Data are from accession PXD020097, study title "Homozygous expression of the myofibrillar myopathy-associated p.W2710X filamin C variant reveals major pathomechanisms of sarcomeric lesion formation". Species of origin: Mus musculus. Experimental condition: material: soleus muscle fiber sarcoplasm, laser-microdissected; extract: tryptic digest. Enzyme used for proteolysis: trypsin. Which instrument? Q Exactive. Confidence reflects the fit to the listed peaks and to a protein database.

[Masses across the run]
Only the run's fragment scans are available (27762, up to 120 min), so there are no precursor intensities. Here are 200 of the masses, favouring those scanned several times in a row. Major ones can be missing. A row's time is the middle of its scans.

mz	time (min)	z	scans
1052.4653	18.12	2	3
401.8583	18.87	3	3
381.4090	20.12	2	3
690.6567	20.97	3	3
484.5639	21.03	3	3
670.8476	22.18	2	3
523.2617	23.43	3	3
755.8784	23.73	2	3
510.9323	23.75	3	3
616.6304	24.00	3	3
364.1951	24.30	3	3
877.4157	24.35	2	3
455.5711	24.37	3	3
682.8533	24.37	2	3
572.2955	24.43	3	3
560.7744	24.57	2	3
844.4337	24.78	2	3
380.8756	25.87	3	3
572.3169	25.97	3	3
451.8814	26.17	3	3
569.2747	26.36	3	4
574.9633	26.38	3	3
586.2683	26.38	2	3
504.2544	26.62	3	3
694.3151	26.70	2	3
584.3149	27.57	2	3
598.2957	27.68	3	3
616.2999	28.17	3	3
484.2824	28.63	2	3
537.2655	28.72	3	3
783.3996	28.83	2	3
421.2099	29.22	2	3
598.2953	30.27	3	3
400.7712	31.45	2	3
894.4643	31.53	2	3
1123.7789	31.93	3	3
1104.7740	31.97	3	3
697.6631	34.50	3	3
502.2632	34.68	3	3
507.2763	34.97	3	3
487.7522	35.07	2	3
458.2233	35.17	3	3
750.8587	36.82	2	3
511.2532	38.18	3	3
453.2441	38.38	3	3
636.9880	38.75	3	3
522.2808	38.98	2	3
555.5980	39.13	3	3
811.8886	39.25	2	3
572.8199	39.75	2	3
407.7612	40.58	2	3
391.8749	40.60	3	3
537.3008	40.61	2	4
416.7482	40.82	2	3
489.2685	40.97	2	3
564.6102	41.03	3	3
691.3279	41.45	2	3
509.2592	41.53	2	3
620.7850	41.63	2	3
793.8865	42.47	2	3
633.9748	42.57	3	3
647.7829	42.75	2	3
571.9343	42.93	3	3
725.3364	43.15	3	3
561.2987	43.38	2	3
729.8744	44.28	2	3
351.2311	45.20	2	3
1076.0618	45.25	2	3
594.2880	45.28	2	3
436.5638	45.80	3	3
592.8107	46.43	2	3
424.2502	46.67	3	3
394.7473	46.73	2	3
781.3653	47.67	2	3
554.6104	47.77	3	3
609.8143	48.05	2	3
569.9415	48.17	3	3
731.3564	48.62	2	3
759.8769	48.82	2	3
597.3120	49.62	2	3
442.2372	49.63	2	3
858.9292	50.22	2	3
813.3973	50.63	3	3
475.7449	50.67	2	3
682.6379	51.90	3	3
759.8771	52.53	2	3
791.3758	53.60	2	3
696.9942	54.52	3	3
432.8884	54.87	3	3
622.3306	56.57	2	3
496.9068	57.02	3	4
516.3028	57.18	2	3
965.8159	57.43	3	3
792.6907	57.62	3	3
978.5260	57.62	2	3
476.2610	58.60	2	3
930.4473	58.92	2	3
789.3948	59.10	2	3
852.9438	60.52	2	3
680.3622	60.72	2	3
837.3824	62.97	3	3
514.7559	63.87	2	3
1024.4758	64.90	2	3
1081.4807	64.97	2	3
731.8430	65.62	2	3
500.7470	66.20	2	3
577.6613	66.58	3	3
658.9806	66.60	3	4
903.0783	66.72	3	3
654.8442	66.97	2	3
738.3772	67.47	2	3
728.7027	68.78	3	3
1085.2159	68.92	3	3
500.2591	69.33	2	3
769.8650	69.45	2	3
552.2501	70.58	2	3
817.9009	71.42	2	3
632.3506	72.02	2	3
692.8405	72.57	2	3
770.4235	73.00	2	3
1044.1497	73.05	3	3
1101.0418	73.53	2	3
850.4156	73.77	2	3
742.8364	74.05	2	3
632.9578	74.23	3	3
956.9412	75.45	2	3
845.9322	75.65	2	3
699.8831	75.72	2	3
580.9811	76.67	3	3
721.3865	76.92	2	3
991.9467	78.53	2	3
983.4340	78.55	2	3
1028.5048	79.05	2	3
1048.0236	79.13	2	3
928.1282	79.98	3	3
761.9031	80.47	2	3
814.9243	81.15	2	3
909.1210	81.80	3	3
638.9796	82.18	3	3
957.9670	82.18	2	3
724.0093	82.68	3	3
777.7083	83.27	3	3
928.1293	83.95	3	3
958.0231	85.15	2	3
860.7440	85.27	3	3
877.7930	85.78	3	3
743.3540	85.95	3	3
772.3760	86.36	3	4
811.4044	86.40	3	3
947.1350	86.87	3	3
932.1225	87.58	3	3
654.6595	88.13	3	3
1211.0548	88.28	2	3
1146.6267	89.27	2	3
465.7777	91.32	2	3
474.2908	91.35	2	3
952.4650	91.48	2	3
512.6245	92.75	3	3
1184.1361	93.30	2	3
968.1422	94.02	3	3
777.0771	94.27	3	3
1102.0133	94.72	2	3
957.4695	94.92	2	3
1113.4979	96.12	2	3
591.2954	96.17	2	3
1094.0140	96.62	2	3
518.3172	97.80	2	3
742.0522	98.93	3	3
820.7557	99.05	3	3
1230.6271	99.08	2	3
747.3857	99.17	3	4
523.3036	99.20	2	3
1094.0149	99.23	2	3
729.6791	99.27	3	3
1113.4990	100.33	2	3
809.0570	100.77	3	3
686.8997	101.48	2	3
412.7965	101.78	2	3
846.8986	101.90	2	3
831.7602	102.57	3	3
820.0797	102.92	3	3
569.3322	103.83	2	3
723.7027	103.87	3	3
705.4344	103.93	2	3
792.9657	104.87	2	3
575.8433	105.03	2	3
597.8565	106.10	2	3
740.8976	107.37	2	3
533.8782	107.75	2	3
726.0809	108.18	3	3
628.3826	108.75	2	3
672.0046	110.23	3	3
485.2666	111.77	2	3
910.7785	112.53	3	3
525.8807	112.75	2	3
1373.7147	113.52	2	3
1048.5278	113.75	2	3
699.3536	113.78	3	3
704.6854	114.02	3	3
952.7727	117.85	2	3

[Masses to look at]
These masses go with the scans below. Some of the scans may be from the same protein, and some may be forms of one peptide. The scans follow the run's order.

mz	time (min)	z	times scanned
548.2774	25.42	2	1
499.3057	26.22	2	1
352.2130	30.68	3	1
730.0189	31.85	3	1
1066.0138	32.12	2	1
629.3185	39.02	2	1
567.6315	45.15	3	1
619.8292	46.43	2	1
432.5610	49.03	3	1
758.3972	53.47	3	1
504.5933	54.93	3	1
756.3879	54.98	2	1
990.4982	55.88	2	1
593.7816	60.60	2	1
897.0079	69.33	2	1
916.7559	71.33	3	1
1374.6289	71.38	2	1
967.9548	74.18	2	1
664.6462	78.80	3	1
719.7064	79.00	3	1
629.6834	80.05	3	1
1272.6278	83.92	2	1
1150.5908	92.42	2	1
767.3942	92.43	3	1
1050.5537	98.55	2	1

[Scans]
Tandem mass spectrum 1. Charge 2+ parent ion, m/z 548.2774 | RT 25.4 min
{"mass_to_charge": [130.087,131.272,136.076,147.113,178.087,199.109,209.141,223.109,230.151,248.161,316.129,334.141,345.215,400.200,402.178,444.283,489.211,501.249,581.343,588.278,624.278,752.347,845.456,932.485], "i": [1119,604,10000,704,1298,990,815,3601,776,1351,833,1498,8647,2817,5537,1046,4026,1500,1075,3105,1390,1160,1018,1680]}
Candidates:
1) YSTYHVPTK (99%)
From: Titin (Ttn, A2ASS6)
Annotation:
y1	147.11
y2	248.16
y3	345.22
y4	444.28
y5	581.34
y7	845.46
y8	932.49
y1-NH3	130.09
y2-H2O	230.15
b3-H2O	334.14
a2	223.11
int(PT)	199.11
int(YHV)	400.20
int(TYH)	402.18
int(STYH)	489.21
int(TYHV)	501.25
imm Y	136.08

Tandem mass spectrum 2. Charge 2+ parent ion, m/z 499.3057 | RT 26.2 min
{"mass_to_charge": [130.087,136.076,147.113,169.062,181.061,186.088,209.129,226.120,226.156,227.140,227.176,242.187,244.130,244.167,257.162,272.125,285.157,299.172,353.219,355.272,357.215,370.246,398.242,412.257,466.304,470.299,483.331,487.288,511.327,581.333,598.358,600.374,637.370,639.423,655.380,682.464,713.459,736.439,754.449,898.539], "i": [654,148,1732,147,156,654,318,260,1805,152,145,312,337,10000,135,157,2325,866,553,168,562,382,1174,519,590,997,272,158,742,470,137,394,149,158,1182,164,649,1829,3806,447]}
Candidates:
1) VGQLLKDPK (99%)
From: ATP synthase peripheral stalk subunit OSCP, mitochondrial (Atp5po, Q9DB20)
Annotation:
y1	147.11
y2	244.17
y4	487.29
y5	600.37
y6	713.46
y8	898.54
b3	285.16
b4	398.24
b5	511.33
b6	639.42
b7	754.45
y1-NH3	130.09
y2-H2O	226.16
y2-NH3	227.14
y7-H2O++	412.26
b7-H2O	736.44
a3	257.16
a4	370.25
a5	483.33
int(GQ)	186.09
int(LL)	227.18
int(LK)	242.19
int(KD)	244.13
int(GQL)	299.17
int(LLK)	355.27
int(LKD)	357.22
int(LLKD)	470.30

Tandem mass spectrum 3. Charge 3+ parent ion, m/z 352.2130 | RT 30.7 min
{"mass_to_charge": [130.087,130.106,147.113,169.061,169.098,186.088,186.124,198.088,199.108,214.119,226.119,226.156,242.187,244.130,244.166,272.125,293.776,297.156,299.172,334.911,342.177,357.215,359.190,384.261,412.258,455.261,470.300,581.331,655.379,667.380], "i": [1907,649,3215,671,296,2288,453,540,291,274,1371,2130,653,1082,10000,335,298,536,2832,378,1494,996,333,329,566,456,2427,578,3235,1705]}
Against scan 2, this peptide measures about 57.02 Da heavier. Recurring here: scan 2's y1 and y2. Shifted by that mass: scan 2's b3 to 342.18, b4 to 455.26.
Candidates:
1) [+57.0215]-VGQLLKDPK (75%)
From: ATP synthase peripheral stalk subunit OSCP, mitochondrial (Atp5po, Q9DB20), if the peptide is right
Annotation:
y1	147.11
y2	244.17
y3	359.19
b2	214.12
b3	342.18
b4	455.26
y1-NH3	130.09
y2-H2O	226.16
y7-H2O++	412.26
a2	186.12
int(GQ)	186.09
int(LK)	242.19
int(KD)	244.13
int(GQL)	299.17
int(LKD)	357.22
int(LLKD)	470.30

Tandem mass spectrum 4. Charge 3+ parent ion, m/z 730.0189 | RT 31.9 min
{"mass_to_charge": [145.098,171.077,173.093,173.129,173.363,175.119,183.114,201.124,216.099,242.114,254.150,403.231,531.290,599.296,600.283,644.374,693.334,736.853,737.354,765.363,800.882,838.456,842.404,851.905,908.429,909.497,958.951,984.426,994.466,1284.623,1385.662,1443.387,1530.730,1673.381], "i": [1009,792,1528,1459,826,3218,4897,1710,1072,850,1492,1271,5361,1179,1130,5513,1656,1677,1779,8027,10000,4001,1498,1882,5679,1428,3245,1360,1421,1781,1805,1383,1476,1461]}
Candidates:
1) VTATNTAGSTSC[+57.0215]QAH[+57.0215]LQVER (90%)
From: Titin (Ttn, A2ASS6)
Annotation:
y1	175.12
y3	403.23
y4	531.29
y5	644.37
y6	838.46
y7	909.50
y9++	599.30
y10	1284.62
y11	1385.66
y11++	693.33
y12++	736.85
y13++	765.36
y14++	800.88
y16++	908.43
y17++	958.95
y18++	994.47
b2	201.12
y15-H2O++	842.40
b2-H2O	183.11
b3-H2O	254.15
a2	173.13
int(TA-CO)	145.10
int(TA)	173.09
int(TN)	216.10
y12++ M+1	737.35

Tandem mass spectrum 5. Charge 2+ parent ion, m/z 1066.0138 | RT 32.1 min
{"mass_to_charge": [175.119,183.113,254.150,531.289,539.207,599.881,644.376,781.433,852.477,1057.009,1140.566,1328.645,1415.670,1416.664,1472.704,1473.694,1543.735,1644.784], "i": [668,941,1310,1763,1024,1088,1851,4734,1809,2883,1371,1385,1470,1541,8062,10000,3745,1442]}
Compared with scan 4, this peptide measures about 57.02 Da lighter. The peaks in common include that scan's y1, y4 and y5. Shifted by that mass: that scan's y6 to 781.43, y7 to 852.48, y11 to 1328.65.
Candidates:
1) VTATNTAGSTSC[+57.0215]QAHLQVER (99%)
From: Titin (Ttn, A2ASS6)
Annotation:
y1	175.12
y4	531.29
y5	644.38
y6	781.43
y7	852.48
y9	1140.57
y11	1328.65
y12	1415.67
y13	1472.70
y14	1543.74
y15	1644.78
b2-H2O	183.11
b3-H2O	254.15
parent-H2O++	1057.01
y12 M+1	1416.66

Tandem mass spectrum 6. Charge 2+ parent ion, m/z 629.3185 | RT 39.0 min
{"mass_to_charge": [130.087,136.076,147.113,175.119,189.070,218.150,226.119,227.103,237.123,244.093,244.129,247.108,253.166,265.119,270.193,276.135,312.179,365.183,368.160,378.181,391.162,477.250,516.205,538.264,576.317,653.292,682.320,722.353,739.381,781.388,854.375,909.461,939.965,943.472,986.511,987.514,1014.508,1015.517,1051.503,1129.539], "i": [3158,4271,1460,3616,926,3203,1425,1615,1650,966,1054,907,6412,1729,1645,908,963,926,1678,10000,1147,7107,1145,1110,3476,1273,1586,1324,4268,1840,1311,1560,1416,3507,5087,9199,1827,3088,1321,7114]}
Candidates:
1) KDAGFYVVC[+57.0215]AK (99%)
From: Titin (Ttn, A2ASS6)
Annotation:
y1	147.11
y2	218.15
y3	378.18
y4	477.25
y5	576.32
y6	739.38
y8	943.47
y9	1014.51
y10	1129.54
b2	244.13
b6	682.32
b7	781.39
y1-NH3	130.09
y6-NH3	722.35
b2-H2O	226.12
b2-NH3	227.10
int(DAG)	244.09
int(AGF)	276.14
int(GFY)	368.16
int(DAGF)	391.16
imm Y	136.08

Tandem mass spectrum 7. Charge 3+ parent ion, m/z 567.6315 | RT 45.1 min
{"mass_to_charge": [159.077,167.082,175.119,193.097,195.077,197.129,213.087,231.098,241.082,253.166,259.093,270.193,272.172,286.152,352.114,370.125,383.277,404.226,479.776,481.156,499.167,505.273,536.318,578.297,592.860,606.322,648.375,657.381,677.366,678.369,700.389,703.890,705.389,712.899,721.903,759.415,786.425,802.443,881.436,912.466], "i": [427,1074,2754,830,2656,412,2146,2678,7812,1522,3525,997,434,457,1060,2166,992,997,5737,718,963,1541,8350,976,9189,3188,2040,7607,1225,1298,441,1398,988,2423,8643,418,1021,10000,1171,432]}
Candidates:
1) EEEELLRPVTTTQR (99%)
From: Titin (Ttn, A2ASS6)
Annotation:
y1	175.12
y3	404.23
y4	505.27
y5	606.32
y6	705.39
y7	802.44
y8++	479.78
y9++	536.32
y10++	592.86
y11++	657.38
y12++	721.90
y13++	786.43
b2	259.09
y2-NH3	286.15
y11-H2O++	648.38
y12-H2O++	712.90
b2-H2O	241.08
b3-H2O	370.13
b4-H2O	499.17
b7-H2O	881.44
a2	231.10
int(PV)	197.13
int(LR)	270.19
int(LLR)	383.28

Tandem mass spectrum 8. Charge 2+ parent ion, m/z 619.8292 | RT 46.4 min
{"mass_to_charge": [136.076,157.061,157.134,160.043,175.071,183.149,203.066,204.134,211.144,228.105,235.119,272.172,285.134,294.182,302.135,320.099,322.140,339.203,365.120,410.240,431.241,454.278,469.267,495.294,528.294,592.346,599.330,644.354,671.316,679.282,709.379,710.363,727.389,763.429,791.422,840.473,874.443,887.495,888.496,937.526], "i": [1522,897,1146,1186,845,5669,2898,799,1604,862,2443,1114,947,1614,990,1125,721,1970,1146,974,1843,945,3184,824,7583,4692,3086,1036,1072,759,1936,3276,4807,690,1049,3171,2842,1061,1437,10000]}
Candidates:
1) SDVPIQAPHFK (99%)
From: Titin (Ttn, A2ASS6)
Annotation:
y2	294.18
y3	431.24
y4	528.29
y5	599.33
y6	727.39
y7	840.47
y8	937.53
y8++	469.27
b2	203.07
b3	302.14
y6-NH3	710.36
a2	175.07
int(PI-CO)	183.15
int(PI)	211.14
int(PH)	235.12
int(HF)	285.13
int(PIQ)	339.20
int(PIQA)	410.24
int(PIQAPH)	644.35

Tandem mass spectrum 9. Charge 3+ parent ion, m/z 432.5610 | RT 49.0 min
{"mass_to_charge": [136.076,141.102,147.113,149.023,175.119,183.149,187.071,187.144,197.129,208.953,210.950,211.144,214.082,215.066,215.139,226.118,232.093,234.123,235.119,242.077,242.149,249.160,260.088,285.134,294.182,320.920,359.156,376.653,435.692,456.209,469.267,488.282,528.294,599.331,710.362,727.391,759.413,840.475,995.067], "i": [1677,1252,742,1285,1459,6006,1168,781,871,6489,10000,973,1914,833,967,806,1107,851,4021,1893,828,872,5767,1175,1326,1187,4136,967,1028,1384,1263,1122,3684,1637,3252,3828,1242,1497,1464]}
Against scan 8, this peptide measures about 57.02 Da heavier. Shared peaks include that scan's y2, y4, y5, y6, y7 and y8++. Shifted by that mass: that scan's b2 to 260.09, b3 to 359.16.
Candidates:
1) [+57.0215]-SDVPIQAPHFK (75%)
From: Titin (Ttn, A2ASS6), if the peptide is right
Annotation:
y1	147.11
y2	294.18
y4	528.29
y5	599.33
y6	727.39
y7	840.48
y8++	469.27
b2	260.09
b3	359.16
b4	456.21
y6-NH3	710.36
b2-H2O	242.08
a2	232.09

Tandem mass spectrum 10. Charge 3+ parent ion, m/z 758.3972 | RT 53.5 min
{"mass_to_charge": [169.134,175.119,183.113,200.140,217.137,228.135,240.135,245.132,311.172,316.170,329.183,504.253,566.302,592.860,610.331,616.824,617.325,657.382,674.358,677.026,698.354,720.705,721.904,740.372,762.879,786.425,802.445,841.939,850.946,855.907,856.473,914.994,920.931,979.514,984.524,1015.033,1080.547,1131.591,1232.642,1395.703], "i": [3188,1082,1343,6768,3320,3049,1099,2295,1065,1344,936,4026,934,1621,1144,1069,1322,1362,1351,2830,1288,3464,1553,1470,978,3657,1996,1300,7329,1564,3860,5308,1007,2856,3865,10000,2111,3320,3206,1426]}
Compared with scan 7, the neutral mass is about 572.30 Da heavier. Shared peaks include scan 7's y1, y7, y10++, y11++, y12++ and y13++.
Candidates:
1) IMAEKEEEELLRPVTTTQR (99%)
From: Titin (Ttn, A2ASS6)
Annotation:
y1	175.12
y7	802.45
y10++	592.86
y11++	657.38
y12++	721.90
y13++	786.43
y14++	850.95
y15++	914.99
y16++	979.51
y17++	1015.03
y17+++	677.03
y18++	1080.55
y18+++	720.71
b2	245.13
b3	316.17
y14-H2O++	841.94
a2	217.14
int(AEK-H2O)	311.17
int(AEK)	329.18

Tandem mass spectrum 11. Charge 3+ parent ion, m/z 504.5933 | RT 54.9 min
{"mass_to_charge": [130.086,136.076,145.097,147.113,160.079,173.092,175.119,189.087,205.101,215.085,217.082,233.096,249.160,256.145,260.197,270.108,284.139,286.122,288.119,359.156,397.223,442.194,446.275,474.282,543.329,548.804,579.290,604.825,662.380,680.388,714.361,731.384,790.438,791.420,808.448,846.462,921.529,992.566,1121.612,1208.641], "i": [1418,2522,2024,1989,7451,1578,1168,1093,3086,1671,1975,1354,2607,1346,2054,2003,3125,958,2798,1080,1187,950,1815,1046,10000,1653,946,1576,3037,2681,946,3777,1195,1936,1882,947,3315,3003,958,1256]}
Candidates:
1) MTASEALQHPWLK (99%)
From: Titin (Ttn, A2ASS6)
Annotation:
y1	147.11
y2	260.20
y3	446.28
y4	543.33
y5	680.39
y6	808.45
y7	921.53
y8	992.57
y9	1121.61
y10	1208.64
y10++	604.83
b2	233.10
y1-NH3	130.09
y6-NH3	791.42
b2-H2O	215.09
b3-H2O	286.12
a2	205.10
int(TA-CO)	145.10
int(TA)	173.09
int(SE-CO)	189.09
int(SE)	217.08
int(PW-CO)	256.15
int(ASE-H2O)	270.11
int(PW)	284.14
int(ASE)	288.12
int(ASEA)	359.16
int(PWL)	397.22

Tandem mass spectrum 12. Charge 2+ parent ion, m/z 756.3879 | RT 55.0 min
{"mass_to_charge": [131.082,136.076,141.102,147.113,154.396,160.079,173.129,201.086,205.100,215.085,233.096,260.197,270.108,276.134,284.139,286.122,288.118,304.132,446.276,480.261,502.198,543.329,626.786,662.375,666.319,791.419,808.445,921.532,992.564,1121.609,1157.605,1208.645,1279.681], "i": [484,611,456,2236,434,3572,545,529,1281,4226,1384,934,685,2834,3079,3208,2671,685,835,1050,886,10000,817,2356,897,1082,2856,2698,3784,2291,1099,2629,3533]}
Same neutral mass as scan 11, in a different charge state and at about the same time. Shared peaks include scan 11's y2, y3, y4, y6, y7, y8, y9 and y10.
Candidates:
1) MTASEALQHPWLK (99%)
From: Titin (Ttn, A2ASS6)
Annotation:
y1	147.11
y2	260.20
y3	446.28
y4	543.33
y6	808.45
y7	921.53
y8	992.56
y9	1121.61
y10	1208.65
y11	1279.68
b2	233.10
b3	304.13
b11++	626.79
y6-NH3	791.42
b2-H2O	215.09
b3-H2O	286.12
b5-H2O	502.20
a2	205.10
int(EA)	201.09
int(ASE-H2O)	270.11
int(PW)	284.14
int(ASE)	288.12

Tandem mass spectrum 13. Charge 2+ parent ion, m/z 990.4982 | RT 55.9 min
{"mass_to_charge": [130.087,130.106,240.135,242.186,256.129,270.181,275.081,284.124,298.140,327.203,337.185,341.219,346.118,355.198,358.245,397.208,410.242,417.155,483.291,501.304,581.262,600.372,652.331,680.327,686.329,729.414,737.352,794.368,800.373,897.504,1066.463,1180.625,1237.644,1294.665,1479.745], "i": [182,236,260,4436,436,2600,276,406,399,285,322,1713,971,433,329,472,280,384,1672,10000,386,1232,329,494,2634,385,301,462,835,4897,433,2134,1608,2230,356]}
Candidates:
1) [+57.0215]-VLAC[+57.0215]NAGGPGEPAEVPGTVK (70%)
From: Titin (Ttn, A2ASS6), if the peptide is right
Annotation:
y5	501.30
y6	600.37
y7	729.41
y9	897.50
y12	1180.63
y13	1237.64
y14	1294.67
y16	1479.75
b2	270.18
b3	341.22
b6	686.33
b8	800.37
y1-NH3	130.09
y5-H2O	483.29
b11-NH3	1066.46
a2	242.19
int(PGT)	256.13
int(C[+57.0215]N)	275.08
int(PGE)	284.12
int(EPA)	298.14
int(AC[+57.0215]N)	346.12
int(VPGT)	355.20
int(PAEV)	397.21
int(AC[+57.0215]NA)	417.16

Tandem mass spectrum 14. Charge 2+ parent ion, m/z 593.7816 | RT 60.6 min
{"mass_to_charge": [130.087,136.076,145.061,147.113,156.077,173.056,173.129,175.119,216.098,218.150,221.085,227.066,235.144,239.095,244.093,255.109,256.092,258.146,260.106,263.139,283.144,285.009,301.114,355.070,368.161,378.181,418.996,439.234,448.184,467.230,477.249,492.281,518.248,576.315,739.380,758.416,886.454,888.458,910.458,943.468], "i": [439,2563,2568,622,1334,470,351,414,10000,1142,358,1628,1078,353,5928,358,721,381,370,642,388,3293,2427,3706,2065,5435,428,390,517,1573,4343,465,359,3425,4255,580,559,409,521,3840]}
Against scan 6, this peptide measures about 71.07 Da lighter. Recurring here: scan 6's y1, y2, y3, y4, y5, y6 and y8. Moved by the same mass: that scan's b2 to 173.06 (b1 here).
Candidates:
1) [+57.0215]-DAGFYVVC[+57.0215]AK (80%)
2) D[+57.0215]AGFYVVC[+57.0215]AK (5%)
From: Titin (Ttn, A2ASS6)
Annotation (best match):
y1	147.11
y2	218.15
y3	378.18
y4	477.25
y5	576.32
y6	739.38
y7	886.45
y8	943.47
b1	173.06
b2	244.09
b3	301.11
b4	448.18
y1-NH3	130.09
a1	145.06
a2	216.10
int(YV-CO)	235.14
int(VC[+57.0215])	260.11
int(YV)	263.14
int(GFY)	368.16
int(GFYV)	467.23
imm Y	136.08

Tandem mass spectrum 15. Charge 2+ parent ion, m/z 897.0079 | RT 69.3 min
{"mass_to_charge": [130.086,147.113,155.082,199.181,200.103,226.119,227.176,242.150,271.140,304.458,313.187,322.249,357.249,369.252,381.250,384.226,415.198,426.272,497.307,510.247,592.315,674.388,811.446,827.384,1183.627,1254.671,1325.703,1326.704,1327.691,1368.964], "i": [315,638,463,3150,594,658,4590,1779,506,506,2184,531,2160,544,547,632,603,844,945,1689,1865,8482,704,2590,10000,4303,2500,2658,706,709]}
Candidates:
1) LLLQAAPQFHPGYPLK (99%)
From: Titin (Ttn, A2ASS6)
Annotation:
y1	147.11
y3	357.25
y6	674.39
y7	811.45
y10	1183.63
y10++	592.32
y11	1254.67
y12	1325.70
b2	227.18
y1-NH3	130.09
b3-H2O	322.25
a2	199.18
int(PG)	155.08
int(QA)	200.10
int(PQ)	226.12
int(LQ)	242.15
int(QAA)	271.14
int(LQA)	313.19
int(LQAA)	384.23
int(PGYP)	415.20
int(LLQA)	426.27
int(PQFH)	510.25
y12 M+1	1326.70

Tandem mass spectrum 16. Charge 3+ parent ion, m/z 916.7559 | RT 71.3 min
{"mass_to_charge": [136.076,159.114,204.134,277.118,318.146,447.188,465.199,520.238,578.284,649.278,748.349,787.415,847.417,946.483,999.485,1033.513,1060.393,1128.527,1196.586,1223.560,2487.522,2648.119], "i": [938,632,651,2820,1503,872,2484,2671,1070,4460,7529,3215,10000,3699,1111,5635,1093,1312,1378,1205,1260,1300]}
Candidates:
1) STFEISSVQASDEGNYSVVVENSDGK (90%)
From: Titin (Ttn, A2ASS6)
Annotation:
y2	204.13
y5	520.24
y6	649.28
y7	748.35
y8	847.42
y9	946.48
y10	1033.51
y11	1196.59
b4	465.20
b5	578.28
b3-H2O	318.15
b4-H2O	447.19
int(FE)	277.12
imm Y	136.08

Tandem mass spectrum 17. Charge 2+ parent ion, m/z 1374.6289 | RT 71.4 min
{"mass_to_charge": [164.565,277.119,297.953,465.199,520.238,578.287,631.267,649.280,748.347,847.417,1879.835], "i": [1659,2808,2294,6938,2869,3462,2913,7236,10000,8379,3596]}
Same neutral mass as scan 16, in a different charge state and at about the same time. The peaks in common include that scan's b4, b5, y5, y6, y7 and y8.
Candidates:
1) STFEISSVQASDEGNYSVVVENSDGK (60%)
From: Titin (Ttn, A2ASS6), if the peptide is right
Annotation:
y5	520.24
y6	649.28
y7	748.35
y8	847.42
b4	465.20
b5	578.29
y6-H2O	631.27
y18-H2O	1879.84
int(FE)	277.12

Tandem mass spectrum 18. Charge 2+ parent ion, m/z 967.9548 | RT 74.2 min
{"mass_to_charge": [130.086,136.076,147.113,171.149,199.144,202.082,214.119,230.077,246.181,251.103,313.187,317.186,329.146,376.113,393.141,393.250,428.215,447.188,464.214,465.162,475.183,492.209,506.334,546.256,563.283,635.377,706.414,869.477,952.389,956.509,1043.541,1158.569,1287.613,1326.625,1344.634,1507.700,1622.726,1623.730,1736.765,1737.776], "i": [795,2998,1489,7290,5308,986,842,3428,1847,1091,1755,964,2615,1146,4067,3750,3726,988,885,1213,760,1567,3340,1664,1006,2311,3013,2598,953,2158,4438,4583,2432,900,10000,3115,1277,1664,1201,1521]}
Candidates:
1) VVNDYGEDSSYAELFVK (99%)
From: Titin (Ttn, A2ASS6)
Annotation:
y1	147.11
y2	246.18
y3	393.25
y4	506.33
y5	635.38
y6	706.41
y7	869.48
y8	956.51
y9	1043.54
y10	1158.57
y11	1287.61
y12	1344.63
y13	1507.70
y14	1622.73
y15	1736.77
b2	199.14
b3	313.19
b4	428.22
y1-NH3	130.09
y12-H2O	1326.63
a2	171.15
int(ND-CO)	202.08
int(VN)	214.12
int(ND)	230.08
int(SY)	251.10
int(VND)	329.15
int(NDY)	393.14
int(DYGE)	465.16
int(VNDY)	492.21
imm Y	136.08
y14 M+1	1623.73
y15 M+1	1737.78

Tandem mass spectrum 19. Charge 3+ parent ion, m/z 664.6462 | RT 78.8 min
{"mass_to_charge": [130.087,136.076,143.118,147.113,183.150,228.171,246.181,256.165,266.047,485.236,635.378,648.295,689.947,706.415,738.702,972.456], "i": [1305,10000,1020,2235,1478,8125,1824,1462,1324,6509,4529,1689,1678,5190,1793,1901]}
Candidates:
1) [+57.0215]-VVNDYGEDSSYAELFVK (40%)
From: Titin (Ttn, A2ASS6), if the peptide is right
Annotation:
y1	147.11
y2	246.18
y5	635.38
y6	706.42
b2	256.17
b4	485.24
b5	648.30
y1-NH3	130.09
a2	228.17
imm Y	136.08

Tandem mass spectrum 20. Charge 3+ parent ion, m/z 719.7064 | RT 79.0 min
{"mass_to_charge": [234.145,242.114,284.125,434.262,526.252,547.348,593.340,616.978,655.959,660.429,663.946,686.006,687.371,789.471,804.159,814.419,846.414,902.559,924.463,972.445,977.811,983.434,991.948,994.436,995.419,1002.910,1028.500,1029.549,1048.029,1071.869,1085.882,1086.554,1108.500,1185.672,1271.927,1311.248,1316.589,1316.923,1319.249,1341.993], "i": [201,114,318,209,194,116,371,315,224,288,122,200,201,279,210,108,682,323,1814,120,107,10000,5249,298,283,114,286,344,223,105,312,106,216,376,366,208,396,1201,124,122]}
Candidates:
1) [+57.0215]-DPFDKPSQPGELEILSISK (35%)
From: Titin (Ttn, A2ASS6), if the peptide is right
Annotation:
y2	234.15
y4	434.26
y5	547.35
y6	660.43
y7	789.47
y8	902.56
y11	1185.67
y11++	593.34
b8	972.45
b9-H2O++	526.25
b10-H2O	1108.50
a2	242.11

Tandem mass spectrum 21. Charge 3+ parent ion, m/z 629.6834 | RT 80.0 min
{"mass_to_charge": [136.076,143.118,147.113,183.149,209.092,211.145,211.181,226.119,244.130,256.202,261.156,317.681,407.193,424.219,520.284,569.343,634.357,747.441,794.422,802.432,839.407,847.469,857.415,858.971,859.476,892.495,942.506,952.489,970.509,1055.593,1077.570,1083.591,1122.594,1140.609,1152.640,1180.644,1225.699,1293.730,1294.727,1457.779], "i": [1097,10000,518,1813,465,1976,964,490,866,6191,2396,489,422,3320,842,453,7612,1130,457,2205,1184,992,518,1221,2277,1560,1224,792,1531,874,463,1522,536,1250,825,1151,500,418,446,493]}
Candidates:
1) [+57.0215]-LLERPPEFTLPLYNK (85%)
From: Titin (Ttn, A2ASS6)
Annotation:
y1	147.11
y2	261.16
y3	424.22
y5	634.36
y5++	317.68
y6	747.44
y13++	802.43
y14++	858.97
b4	569.34
b7	892.50
b8++	520.28
b9	1140.61
y2-NH3	244.13
y3-NH3	407.19
y12-NH3	1457.78
b9-H2O	1122.59
a1	143.12
a2	256.20
int(LP-CO)	183.15
int(LP)	211.15
imm Y	136.08
y14++ M+1	859.48

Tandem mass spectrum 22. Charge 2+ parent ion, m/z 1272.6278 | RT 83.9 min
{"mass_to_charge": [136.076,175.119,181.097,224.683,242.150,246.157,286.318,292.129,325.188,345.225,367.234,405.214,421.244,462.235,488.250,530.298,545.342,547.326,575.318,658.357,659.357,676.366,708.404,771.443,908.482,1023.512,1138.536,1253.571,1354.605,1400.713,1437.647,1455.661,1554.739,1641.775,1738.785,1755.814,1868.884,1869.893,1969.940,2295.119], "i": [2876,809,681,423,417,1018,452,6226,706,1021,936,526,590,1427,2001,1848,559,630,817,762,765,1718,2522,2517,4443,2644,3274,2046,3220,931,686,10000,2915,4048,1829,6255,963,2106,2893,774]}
Candidates:
1) GLYQLTINSVTTDDDAEYTVVAR (99%)
From: Titin (Ttn, A2ASS6)
Annotation:
y1	175.12
y2	246.16
y3	345.23
y5	545.34
y6	708.40
y8	908.48
y9	1023.51
y10	1138.54
y11	1253.57
y12	1354.61
y13	1455.66
y14	1554.74
y15	1641.78
y16	1755.81
y17	1868.88
y18	1969.94
b4	462.24
b5	575.32
b6	676.37
y13-H2O	1437.65
y16-NH3	1738.79
b6-H2O	658.36
b7-H2O	771.44
a5	547.33
int(QL)	242.15
int(YQ)	292.13
int(LYQ)	405.21
imm Y	136.08
y17 M+1	1869.89

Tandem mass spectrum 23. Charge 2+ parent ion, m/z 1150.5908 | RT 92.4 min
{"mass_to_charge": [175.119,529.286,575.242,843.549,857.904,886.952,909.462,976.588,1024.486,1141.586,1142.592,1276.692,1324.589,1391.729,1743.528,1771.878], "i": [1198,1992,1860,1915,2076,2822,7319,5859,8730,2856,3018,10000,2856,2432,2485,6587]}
Candidates:
1) VSWRPPADDGGADILGYILER (90%)
From: Titin (Ttn, A2ASS6)
Annotation:
y1	175.12
y8	976.59
y12	1276.69
y13	1391.73
y17	1771.88
b4	529.29
b8	909.46
b9	1024.49
b13	1324.59
parent-H2O++	1141.59

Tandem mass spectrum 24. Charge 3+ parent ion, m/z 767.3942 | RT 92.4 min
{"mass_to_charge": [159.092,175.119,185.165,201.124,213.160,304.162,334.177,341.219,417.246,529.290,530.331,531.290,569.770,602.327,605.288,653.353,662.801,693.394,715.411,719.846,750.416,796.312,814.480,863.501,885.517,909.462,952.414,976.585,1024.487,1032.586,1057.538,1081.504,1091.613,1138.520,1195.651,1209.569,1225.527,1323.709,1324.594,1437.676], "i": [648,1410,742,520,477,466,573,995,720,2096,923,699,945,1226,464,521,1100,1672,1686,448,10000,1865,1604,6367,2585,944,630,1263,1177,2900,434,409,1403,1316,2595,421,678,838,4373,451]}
Same neutral mass as scan 23, at another charge and at about the same time. Shared peaks include that scan's b4, b8, b9, b13, y1 and y8.
Candidates:
1) VSWRPPADDGGADILGYILER (99%)
From: Titin (Ttn, A2ASS6)
Annotation:
y1	175.12
y2	304.16
y3	417.25
y4	530.33
y5	693.39
y6	750.42
y7	863.50
y8	976.59
y9	1091.61
y19++	1057.54
b4	529.29
b8	909.46
b9	1024.49
b10	1081.50
b11	1138.52
b11++	569.77
b12	1209.57
b12++	605.29
b13	1324.59
b13++	662.80
b14	1437.68
int(LGY)	334.18
imm W	159.09

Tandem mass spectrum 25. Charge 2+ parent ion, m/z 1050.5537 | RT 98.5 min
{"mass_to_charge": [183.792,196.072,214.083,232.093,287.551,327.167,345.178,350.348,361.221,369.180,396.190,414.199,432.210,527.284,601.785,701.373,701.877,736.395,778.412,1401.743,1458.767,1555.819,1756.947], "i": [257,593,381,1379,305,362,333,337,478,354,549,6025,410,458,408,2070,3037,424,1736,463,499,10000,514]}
Candidates:
1) [+57.0215]-SSISIPGPPETLQIFDVSR (35%)
From: Titin (Ttn, A2ASS6), if the peptide is right
Annotation:
y3	361.22
y6	736.40
y12	1401.74
y12++	701.37
y13	1458.77
y14	1555.82
y14++	778.41
b2	232.09
b3	345.18
b4	432.21
b2-H2O	214.08
b3-H2O	327.17
b4-H2O	414.20
b5-H2O	527.28
y12++ M+1	701.88

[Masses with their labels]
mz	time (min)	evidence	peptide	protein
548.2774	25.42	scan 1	YSTYHVPTK	Ttn
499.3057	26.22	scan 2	VGQLLKDPK	Atp5po
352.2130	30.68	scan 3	[+57.0215]-VGQLLKDPK (uncertain)	Atp5po, if the peptide is right
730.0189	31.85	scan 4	VTATNTAGSTSC[+57.0215]QAH[+57.0215]LQVER	Ttn
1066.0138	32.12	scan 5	VTATNTAGSTSC[+57.0215]QAHLQVER	Ttn
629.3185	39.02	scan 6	KDAGFYVVC[+57.0215]AK	Ttn
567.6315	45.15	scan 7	EEEELLRPVTTTQR	Ttn
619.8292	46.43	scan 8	SDVPIQAPHFK	Ttn
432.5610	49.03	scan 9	[+57.0215]-SDVPIQAPHFK (uncertain)	Ttn, if the peptide is right
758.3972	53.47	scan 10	IMAEKEEEELLRPVTTTQR	Ttn
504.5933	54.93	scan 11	MTASEALQHPWLK	Ttn
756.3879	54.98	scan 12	MTASEALQHPWLK	Ttn
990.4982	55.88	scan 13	[+57.0215]-VLAC[+57.0215]NAGGPGEPAEVPGTVK (uncertain)	Ttn, if the peptide is right
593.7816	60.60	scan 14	[+57.0215]-DAGFYVVC[+57.0215]AK (site uncertain)	Ttn
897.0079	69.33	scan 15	LLLQAAPQFHPGYPLK	Ttn
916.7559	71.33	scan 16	STFEISSVQASDEGNYSVVVENSDGK	Ttn
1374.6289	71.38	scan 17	STFEISSVQASDEGNYSVVVENSDGK (uncertain)	Ttn, if the peptide is right
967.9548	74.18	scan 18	VVNDYGEDSSYAELFVK	Ttn
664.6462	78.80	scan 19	[+57.0215]-VVNDYGEDSSYAELFVK (only a guess)	Ttn, if the peptide is right
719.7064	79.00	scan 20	[+57.0215]-DPFDKPSQPGELEILSISK (only a guess)	Ttn, if the peptide is right
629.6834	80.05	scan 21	[+57.0215]-LLERPPEFTLPLYNK	Ttn
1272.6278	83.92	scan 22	GLYQLTINSVTTDDDAEYTVVAR	Ttn
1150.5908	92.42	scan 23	VSWRPPADDGGADILGYILER	Ttn
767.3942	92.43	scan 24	VSWRPPADDGGADILGYILER	Ttn
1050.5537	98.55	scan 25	[+57.0215]-SSISIPGPPETLQIFDVSR (only a guess)	Ttn, if the peptide is right

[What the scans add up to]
- Scans 1, 4, 5, 6, 7, 8, 10, 11, 12, 14, 15, 16, 18, 21, 22, 23 and 24: 14 peptides of Titin (Ttn, A2ASS6). These scans cover residues 32036-32056, 32409-32424, 32710-32720, 32883-32893, 33283-33295, 33432-33448, 33473-33487, 33534-33556, 33656-33675, 33949-33957, 33985-34003 and 34405-34430 of its 35213 residues. Scans 9, 13, 17, 19, 20 and 25 may belong here too.